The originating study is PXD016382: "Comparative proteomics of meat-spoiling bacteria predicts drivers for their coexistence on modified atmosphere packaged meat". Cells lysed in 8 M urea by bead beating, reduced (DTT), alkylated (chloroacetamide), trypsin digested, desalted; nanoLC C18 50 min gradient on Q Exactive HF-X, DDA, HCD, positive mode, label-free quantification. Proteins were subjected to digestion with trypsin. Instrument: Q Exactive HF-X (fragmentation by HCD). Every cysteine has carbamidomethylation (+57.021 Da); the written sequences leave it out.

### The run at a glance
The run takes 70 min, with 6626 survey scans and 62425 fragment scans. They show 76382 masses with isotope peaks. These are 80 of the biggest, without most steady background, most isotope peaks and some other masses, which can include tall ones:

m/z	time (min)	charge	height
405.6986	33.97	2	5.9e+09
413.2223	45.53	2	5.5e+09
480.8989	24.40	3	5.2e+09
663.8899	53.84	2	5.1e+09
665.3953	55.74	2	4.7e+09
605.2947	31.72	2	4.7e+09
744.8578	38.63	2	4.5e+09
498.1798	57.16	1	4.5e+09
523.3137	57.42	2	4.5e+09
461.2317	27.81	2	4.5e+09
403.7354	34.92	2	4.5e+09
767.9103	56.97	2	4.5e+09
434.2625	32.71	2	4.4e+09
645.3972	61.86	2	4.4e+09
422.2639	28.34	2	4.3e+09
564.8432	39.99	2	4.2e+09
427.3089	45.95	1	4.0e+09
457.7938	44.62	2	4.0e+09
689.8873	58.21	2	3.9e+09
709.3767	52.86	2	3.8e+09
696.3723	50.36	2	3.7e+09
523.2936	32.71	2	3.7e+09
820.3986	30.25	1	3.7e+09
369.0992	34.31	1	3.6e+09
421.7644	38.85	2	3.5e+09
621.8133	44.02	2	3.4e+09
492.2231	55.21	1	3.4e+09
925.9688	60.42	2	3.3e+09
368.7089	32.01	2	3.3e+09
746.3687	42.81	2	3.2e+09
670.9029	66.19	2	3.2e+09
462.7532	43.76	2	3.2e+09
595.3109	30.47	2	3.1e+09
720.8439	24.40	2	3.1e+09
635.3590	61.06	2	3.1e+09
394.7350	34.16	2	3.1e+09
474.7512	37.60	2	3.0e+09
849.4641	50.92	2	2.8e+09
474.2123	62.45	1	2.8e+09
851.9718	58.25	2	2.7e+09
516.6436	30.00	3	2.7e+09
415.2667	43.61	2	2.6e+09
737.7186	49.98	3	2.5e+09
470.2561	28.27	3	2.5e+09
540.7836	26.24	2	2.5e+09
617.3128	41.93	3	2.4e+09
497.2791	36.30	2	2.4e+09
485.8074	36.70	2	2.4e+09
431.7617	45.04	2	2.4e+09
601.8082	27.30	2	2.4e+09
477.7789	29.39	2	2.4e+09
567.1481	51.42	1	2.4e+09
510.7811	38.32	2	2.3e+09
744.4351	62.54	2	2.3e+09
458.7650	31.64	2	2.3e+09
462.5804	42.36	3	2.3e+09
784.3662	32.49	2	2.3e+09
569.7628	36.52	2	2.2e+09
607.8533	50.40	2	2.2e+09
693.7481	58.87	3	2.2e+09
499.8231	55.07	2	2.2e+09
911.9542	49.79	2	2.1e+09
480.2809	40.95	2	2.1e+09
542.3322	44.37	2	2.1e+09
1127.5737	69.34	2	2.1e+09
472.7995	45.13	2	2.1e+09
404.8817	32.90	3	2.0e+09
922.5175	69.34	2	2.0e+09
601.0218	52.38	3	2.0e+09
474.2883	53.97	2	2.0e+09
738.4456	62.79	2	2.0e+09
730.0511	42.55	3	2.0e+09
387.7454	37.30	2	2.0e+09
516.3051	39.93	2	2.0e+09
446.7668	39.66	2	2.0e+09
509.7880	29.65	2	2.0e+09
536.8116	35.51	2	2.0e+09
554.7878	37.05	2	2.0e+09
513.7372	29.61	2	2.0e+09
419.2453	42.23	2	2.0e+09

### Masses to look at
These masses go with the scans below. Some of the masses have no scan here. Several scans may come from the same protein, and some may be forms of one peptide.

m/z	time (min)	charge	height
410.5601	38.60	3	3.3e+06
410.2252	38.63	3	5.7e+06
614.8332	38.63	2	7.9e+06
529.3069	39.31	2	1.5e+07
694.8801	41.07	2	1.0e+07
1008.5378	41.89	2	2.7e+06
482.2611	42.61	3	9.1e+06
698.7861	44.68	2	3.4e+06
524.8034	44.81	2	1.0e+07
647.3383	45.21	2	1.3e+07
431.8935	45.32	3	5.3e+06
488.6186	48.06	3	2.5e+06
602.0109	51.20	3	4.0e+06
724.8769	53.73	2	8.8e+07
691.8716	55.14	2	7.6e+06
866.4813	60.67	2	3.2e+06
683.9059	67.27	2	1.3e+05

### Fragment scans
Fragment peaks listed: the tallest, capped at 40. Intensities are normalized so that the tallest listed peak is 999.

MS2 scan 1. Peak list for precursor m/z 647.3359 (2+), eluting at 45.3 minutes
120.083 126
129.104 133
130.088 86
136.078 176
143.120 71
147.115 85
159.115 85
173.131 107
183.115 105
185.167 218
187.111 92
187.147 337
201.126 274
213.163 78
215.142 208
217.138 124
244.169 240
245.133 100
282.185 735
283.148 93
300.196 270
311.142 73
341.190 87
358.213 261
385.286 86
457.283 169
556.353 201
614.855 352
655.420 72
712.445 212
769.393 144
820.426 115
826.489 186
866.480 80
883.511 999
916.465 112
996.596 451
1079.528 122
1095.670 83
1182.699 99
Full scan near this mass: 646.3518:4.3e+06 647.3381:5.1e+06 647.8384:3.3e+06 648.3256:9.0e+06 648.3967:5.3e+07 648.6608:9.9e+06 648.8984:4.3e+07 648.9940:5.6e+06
Match: TLYFLEDAHGK
ID confidence: 99%
Protein: VOC family protein (RAK27_11025, A0AAW9K679)
Peak annotations: 187.147 (a2), 215.142 (b2), 136.078 (Imm-Y), 769.393 (y7), 129.104 (y1-H2O), 120.083 (Imm-F), 1079.528 (y9), 916.465 (y8), 187.111 (y2-NH3), 130.088 (y1-NH3), 147.115 (y1)

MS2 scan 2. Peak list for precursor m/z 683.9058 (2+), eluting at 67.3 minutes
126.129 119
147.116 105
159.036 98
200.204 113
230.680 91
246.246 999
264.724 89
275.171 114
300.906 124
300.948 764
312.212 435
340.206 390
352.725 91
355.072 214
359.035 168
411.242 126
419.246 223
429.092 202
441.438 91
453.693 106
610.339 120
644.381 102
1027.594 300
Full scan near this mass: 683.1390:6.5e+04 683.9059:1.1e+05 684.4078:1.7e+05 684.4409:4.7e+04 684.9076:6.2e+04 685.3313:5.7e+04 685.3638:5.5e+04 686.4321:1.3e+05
Match: no peptide assigned

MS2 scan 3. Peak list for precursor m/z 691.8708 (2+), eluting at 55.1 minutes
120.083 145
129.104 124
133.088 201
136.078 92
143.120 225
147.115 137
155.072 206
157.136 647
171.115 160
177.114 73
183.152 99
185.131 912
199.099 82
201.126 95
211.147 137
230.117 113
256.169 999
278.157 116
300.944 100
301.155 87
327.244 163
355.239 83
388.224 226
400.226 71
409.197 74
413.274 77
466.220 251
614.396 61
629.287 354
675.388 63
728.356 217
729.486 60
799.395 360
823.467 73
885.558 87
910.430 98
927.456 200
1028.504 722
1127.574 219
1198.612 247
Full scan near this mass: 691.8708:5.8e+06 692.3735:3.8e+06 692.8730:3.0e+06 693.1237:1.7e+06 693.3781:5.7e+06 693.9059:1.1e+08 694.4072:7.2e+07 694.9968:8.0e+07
Match: ALAVTQAVYGMMK
ID confidence: 99%
Protein: VOC family protein (RAK27_11025, A0AAW9K679)
Peak annotations: 256.169 (b3), 185.131 (b2), 1028.504 (y9), 157.136 (a2), 799.395 (y7), 629.287 (y5), 466.220 (y4), 1198.612 (y11), 143.120 (int AV-CO), 1127.574 (y10), 728.356 (y6), 927.456 (y8), 327.244 (a4), 171.115 (int AV), 147.115 (y1), 129.104 (y1-H2O), 278.157 (y2), 230.117 (int TQ), 910.430 (y8-NH3), 201.126 (int VT), 136.078 (Imm-Y), 301.155 (int TQA), 355.239 (b4), 409.197 (y3), 400.226 (int AVTQ)

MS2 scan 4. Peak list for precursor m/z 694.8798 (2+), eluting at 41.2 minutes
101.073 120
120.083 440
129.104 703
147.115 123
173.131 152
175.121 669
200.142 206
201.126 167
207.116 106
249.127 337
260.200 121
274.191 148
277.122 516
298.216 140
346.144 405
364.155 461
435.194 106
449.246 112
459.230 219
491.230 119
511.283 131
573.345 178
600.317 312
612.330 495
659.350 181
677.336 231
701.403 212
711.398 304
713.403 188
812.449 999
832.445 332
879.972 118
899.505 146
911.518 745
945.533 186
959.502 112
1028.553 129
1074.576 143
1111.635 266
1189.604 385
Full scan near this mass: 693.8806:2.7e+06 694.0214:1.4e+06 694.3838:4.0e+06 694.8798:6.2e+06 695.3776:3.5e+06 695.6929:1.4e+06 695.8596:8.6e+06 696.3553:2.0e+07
Match: AKDELMQAVVER
ID confidence: 90%
Protein: Exonuclease domain-containing protein (RAK27_09475, A0AAW9JTM4)
Peak annotations: 175.121 (y1), 1189.604 (y10), 832.445 (y7), 701.403 (y6), 200.142 (b2), 945.533 (y8), 659.350 (y11++), 573.345 (y5), 1074.576 (y9), 101.073 (Imm-Q)
Likely also present: FESIVTVTAQHR (2+, m/z 694.37): 277.122 (b2), 364.155 (b3), 511.283 (y4), 612.330 (y5), 711.398 (y6), 812.449 (y7), 911.518 (y8), 1111.635 (y10)

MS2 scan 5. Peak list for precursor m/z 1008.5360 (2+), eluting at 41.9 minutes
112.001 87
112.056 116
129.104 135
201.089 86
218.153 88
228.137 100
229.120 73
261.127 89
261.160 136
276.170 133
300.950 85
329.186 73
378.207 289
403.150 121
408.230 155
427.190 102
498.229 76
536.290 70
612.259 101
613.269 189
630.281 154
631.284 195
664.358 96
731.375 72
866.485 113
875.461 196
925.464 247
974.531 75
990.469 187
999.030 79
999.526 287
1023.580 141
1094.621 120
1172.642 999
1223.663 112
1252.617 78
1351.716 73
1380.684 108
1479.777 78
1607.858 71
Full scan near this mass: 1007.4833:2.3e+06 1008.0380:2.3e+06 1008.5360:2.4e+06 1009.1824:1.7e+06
Match: unidentified

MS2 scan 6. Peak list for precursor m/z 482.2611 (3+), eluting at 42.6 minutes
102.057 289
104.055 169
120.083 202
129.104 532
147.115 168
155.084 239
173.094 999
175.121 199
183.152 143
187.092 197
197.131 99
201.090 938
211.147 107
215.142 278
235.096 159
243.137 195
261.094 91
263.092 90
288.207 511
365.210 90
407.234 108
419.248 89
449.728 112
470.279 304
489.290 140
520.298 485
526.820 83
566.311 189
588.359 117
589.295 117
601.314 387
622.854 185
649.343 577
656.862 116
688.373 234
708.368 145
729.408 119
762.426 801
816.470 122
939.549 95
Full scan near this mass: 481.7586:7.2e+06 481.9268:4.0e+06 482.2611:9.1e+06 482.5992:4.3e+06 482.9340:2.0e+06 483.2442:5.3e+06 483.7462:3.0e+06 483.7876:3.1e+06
Match: MMELPIKPQNSR picked at isotope +1
ID confidence: 99%
Protein: ATP-dependent helicase/nuclease subunit A (addA, A0AAW9JRN0)
Peak annotations: 601.314 (y5), 470.279 (y8++), 102.057 (Imm-E), 175.121 (y1), 104.055 (Imm-M), 235.096 (a2), 729.408 (y6), 656.862 (y11++), 939.549 (y8), 365.210 (y6++), 263.092 (b2), 526.820 (y9++)

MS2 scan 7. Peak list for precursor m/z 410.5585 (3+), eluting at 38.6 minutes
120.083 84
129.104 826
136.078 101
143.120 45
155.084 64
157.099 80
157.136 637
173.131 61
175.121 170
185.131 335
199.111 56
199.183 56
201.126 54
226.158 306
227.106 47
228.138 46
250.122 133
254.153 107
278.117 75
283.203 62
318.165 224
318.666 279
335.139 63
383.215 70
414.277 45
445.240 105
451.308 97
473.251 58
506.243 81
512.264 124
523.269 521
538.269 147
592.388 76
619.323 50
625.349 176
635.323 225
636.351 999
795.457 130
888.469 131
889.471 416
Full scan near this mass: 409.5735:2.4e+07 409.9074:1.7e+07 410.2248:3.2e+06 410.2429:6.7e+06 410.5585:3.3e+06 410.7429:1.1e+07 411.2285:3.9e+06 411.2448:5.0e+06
Match: GVNYGIIEAHR picked at isotope +1
ID confidence: 95%
Protein: Carbohydrate deacetylase (chbG, A0AAW9JZV3)
Peak annotations: 129.104 (a2), 625.349 (y5), 175.121 (y1), 795.457 (y7), 512.264 (y4), 136.078 (Imm-Y), 157.099 (b2), 335.139 (int NYG)

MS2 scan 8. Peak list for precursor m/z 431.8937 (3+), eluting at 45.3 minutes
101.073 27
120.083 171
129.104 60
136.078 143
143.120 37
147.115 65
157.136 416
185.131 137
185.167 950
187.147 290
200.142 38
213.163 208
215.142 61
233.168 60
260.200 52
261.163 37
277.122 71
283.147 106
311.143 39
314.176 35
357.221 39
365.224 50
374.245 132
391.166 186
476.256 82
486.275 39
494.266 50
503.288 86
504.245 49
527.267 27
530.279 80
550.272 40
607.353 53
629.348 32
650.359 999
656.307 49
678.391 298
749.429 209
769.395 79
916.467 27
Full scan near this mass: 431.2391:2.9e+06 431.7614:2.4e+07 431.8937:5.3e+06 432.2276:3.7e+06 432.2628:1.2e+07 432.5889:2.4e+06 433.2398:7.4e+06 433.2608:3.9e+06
The same neutral mass as scan 1, at another charge and at about the same time. The peaks in common include scan 1's b2, y1, y7 and y8.
Match: TLYFLEDAHGK
ID confidence: 99%
Protein: VOC family protein (RAK27_11025, A0AAW9K679)
Peak annotations: 187.147 (a2), 120.083 (Imm-F), 136.078 (Imm-Y), 769.395 (y7), 147.115 (y1), 215.142 (b2), 129.104 (y1-H2O), 656.307 (y6), 916.467 (y8), 527.267 (y5)
Likely also present: LVFENLK (2+, m/z 431.76): 213.163 (b2), 260.200 (y2), 374.245 (y3), 503.288 (y4), 650.359 (y5), 749.429 (y6)

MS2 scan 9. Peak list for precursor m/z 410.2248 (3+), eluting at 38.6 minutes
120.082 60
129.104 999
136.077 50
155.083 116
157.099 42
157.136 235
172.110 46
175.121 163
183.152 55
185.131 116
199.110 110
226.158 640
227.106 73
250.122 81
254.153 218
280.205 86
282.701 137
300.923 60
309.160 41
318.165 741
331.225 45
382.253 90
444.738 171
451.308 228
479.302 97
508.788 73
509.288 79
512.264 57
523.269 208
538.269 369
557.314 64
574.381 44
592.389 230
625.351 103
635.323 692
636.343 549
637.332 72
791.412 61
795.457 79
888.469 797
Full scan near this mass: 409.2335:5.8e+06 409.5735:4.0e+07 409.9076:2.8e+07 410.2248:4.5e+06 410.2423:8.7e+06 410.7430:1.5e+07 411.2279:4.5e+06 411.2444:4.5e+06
Match: GVNYGIIEAHR
ID confidence: 99%
Protein: Carbohydrate deacetylase (chbG, A0AAW9JZV3)
Peak annotations: 129.104 (a2), 175.121 (y1), 625.351 (y5), 795.457 (y7), 512.264 (y4), 136.077 (Imm-Y), 157.099 (b2)
Likely also present: IPKPGVPESFR (3+, m/z 409.57): 538.269 (y4), 592.389 (b6), 635.323 (y5), 791.412 (y7), 888.469 (y8)

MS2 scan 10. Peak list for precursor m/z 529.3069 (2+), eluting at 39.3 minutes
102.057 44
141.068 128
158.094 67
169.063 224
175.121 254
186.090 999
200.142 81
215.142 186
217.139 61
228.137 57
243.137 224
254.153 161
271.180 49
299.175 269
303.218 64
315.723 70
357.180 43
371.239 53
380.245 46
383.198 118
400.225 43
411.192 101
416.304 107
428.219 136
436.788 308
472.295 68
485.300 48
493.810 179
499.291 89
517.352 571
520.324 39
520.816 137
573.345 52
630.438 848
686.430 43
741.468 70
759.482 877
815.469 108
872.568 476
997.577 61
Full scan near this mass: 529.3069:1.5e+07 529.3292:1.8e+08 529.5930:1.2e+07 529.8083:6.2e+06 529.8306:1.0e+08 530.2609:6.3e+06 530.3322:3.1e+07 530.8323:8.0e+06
Match: IEELTPTVR
ID confidence: 90%
Protein: Carbohydrate deacetylase (chbG, A0AAW9JZV3)
Peak annotations: 175.121 (y1), 243.137 (b2), 215.142 (a2), 815.469 (y7), 472.295 (y4), 158.094 (y1-NH3), 228.137 (y4-NH3++), 573.345 (y5), 102.057 (Imm-E), 686.430 (y6)
Likely also present: ANLEITLKR (2+, m/z 529.33): 186.090 (b2), 299.175 (b3), 303.218 (y2), 416.304 (y3), 428.219 (b4), 517.352 (y4), 630.438 (y5), 759.482 (y6), 872.568 (y7)

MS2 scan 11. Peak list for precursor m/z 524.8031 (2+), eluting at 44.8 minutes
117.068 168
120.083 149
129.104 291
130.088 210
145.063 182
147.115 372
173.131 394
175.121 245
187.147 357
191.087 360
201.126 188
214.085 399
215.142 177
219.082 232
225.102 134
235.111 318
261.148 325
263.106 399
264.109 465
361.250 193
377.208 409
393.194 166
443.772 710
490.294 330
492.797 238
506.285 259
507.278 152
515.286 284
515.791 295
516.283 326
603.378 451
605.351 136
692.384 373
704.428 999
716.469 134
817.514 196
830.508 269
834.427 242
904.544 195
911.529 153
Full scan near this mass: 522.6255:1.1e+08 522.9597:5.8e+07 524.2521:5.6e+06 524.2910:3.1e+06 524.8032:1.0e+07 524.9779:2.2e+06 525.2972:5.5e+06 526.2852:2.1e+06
Match: GSSLTLLTEK
ID confidence: 99%
Protein: Exonuclease domain-containing protein (RAK27_09475, A0AAW9JTM4)
Peak annotations: 704.428 (y6), 443.772 (y8-H2O++), 603.378 (y5), 377.208 (y3), 214.085 (b3-H2O), 173.131 (int SL-CO), 147.115 (y1), 187.147 (int LT-CO), 490.294 (y4), 129.104 (y1-H2O), 130.088 (y1-NH3), 817.514 (y7), 904.544 (y8), 201.126 (int SL), 145.063 (b2), 215.142 (int LT), 117.068 (a2)

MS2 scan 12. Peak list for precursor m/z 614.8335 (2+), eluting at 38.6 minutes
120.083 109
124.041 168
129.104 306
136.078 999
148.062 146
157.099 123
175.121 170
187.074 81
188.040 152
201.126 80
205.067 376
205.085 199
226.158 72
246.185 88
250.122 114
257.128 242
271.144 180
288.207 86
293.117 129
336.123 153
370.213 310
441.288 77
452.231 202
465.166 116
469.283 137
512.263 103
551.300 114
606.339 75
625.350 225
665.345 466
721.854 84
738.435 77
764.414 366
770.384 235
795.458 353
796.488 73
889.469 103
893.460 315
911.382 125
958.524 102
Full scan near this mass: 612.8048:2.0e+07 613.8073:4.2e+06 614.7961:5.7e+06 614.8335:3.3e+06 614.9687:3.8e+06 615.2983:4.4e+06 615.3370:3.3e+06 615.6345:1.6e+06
The same neutral mass as scan 9, at another charge and at about the same time. Recurring here: that scan's b2, y1, y4, y5 and y7.
Match: GVNYGIIEAHR
ID confidence: 99%
Protein: Carbohydrate deacetylase (chbG, A0AAW9JZV3)
Peak annotations: 136.078 (Imm-Y), 795.458 (y7), 129.104 (a2), 625.350 (y5), 271.144 (b3), 175.121 (y1), 157.099 (b2), 512.263 (y4), 958.524 (y8), 738.435 (y6)

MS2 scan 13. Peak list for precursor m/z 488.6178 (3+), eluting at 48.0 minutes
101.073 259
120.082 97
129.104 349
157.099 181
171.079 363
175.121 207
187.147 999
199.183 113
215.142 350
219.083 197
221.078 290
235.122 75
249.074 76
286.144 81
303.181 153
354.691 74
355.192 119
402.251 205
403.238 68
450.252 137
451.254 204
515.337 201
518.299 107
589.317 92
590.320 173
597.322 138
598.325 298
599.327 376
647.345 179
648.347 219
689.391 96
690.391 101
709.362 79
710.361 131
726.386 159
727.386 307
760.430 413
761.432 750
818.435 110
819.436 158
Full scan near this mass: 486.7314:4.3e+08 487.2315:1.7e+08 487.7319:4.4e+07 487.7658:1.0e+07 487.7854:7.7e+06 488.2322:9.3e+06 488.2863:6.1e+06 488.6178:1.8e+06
Match: ILPHCDLVIGGIR picked at isotope +1
ID confidence: 50%
Other contenders: something unlisted, 50%
Protein: Sugar kinase (RAK27_10190, A0AAW9JZV7), if the peptide is right
Peak annotations: 175.121 (y1), 402.251 (y4), 515.337 (y5), 199.183 (a2)

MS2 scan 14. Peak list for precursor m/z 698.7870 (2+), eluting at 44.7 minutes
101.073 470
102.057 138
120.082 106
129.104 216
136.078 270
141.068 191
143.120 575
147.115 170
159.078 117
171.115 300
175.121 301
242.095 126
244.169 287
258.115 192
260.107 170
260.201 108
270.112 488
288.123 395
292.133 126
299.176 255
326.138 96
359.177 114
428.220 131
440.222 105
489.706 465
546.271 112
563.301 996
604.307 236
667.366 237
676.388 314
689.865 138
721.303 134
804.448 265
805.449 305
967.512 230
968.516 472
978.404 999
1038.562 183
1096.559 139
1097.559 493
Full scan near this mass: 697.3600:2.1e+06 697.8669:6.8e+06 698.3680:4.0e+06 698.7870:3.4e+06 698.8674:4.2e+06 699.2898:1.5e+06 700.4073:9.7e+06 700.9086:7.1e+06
Match: GTEMPCGWMGDR
ID confidence: 90%
Protein: VOC family protein (RAK27_11025, A0AAW9K679)
Peak annotations: 978.404 (y8), 270.112 (b3-H2O), 489.706 (y8++), 288.123 (b3), 175.121 (y1), 141.068 (b2-H2O), 102.057 (Imm-E), 159.078 (b2)

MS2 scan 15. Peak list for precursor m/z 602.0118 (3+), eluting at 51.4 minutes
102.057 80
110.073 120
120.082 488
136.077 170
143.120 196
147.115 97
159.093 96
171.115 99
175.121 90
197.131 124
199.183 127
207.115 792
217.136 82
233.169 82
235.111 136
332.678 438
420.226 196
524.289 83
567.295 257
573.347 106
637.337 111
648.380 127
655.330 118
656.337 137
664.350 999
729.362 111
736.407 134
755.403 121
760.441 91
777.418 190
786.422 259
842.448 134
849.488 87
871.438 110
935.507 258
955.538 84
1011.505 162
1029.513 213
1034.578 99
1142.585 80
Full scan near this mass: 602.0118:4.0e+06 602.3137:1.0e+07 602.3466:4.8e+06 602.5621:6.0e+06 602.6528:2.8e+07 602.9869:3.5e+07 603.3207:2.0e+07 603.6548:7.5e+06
Match: RLEDNTLILYGLQQK
ID confidence: 90%
Protein: Type VII secretion protein EssB (essB, A0AAW9K7H8)
Peak annotations: 136.077 (Imm-Y), 736.407 (y6), 842.448 (b7), 729.362 (b6), 573.347 (y5), 147.115 (y1), 849.488 (y7), 955.538 (b8), 102.057 (Imm-E)

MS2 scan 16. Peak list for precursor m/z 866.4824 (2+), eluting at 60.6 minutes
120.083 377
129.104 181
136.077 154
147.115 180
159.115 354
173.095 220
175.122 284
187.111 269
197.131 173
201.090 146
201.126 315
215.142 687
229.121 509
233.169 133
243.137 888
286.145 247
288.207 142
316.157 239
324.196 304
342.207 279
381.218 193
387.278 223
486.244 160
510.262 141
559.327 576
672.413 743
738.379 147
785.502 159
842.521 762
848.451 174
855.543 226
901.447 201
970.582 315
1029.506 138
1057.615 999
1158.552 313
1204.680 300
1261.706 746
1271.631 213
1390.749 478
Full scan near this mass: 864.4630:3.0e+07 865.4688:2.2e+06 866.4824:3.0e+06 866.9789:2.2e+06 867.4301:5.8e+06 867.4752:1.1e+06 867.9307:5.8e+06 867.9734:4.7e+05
Match: EIVEGFSQGILGDVIR
ID confidence: 99%
Protein: Sugar kinase (RAK27_10190, A0AAW9JZV7)
Peak annotations: 1057.615 (y10), 243.137 (b2), 842.521 (y8), 1261.706 (y12), 672.413 (y6), 215.142 (a2), 559.327 (y5), 229.121 (int VE), 1390.749 (y13), 120.083 (Imm-F), 970.582 (y9), 201.126 (int VE-CO), 324.196 (b3-H2O), 1204.680 (y11), 175.122 (y1), 342.207 (b3), 286.145 (int VEG), 387.278 (y3), 785.502 (y7), 288.207 (y2), 510.262 (b5-H2O)
Likely also present: SVEFLEQYFDSEIK (2+, m/z 867.43): 147.115 (y1), 187.111 (b2), 316.157 (b3), 738.379 (y6), 901.447 (y7), 1029.506 (y8), 1158.552 (y9), 1271.631 (y10)

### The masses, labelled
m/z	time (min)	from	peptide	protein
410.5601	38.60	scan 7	GVNYGIIEAHR picked at isotope +1	chbG
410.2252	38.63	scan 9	GVNYGIIEAHR	chbG
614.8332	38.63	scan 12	GVNYGIIEAHR	chbG
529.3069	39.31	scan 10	IEELTPTVR	chbG
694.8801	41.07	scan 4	AKDELMQAVVER	Exonuclease domain-containing protein (A0AAW9JTM4)
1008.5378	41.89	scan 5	unlabelled	-
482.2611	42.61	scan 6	MMELPIKPQNSR picked at isotope +1	addA
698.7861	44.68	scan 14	GTEMPCGWMGDR	VOC family protein (A0AAW9K679)
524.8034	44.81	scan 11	GSSLTLLTEK	Exonuclease domain-containing protein (A0AAW9JTM4)
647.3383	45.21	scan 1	TLYFLEDAHGK	VOC family protein (A0AAW9K679)
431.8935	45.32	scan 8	TLYFLEDAHGK	VOC family protein (A0AAW9K679)
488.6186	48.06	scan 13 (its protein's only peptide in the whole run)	ILPHCDLVIGGIR picked at isotope +1 (uncertain)	Sugar kinase (A0AAW9JZV7), if the peptide is right (rests on one peptide)
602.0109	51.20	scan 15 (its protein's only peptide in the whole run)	RLEDNTLILYGLQQK	essB (rests on one peptide)
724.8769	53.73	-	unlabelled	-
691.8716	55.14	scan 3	ALAVTQAVYGMMK	VOC family protein (A0AAW9K679)
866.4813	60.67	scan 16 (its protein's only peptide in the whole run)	EIVEGFSQGILGDVIR	Sugar kinase (A0AAW9JZV7) (rests on one peptide)
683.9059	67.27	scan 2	unlabelled	-

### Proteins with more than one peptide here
- Scans 1, 3, 8 and 14: 3 peptides of VOC family protein (RAK27_11025, A0AAW9K679). These scans cover residues 34-44, 230-241 and 265-277 of its 290 residues.
- Scans 4 and 11: 2 peptides of Exonuclease domain-containing protein (RAK27_09475, A0AAW9JTM4). These scans cover residues 250-261 and 305-314 of its 320 residues.
- Scans 7, 9, 10 and 12: 2 peptides of Carbohydrate deacetylase (chbG, A0AAW9JZV3). These scans cover residues 15-25 and 159-167 of its 252 residues.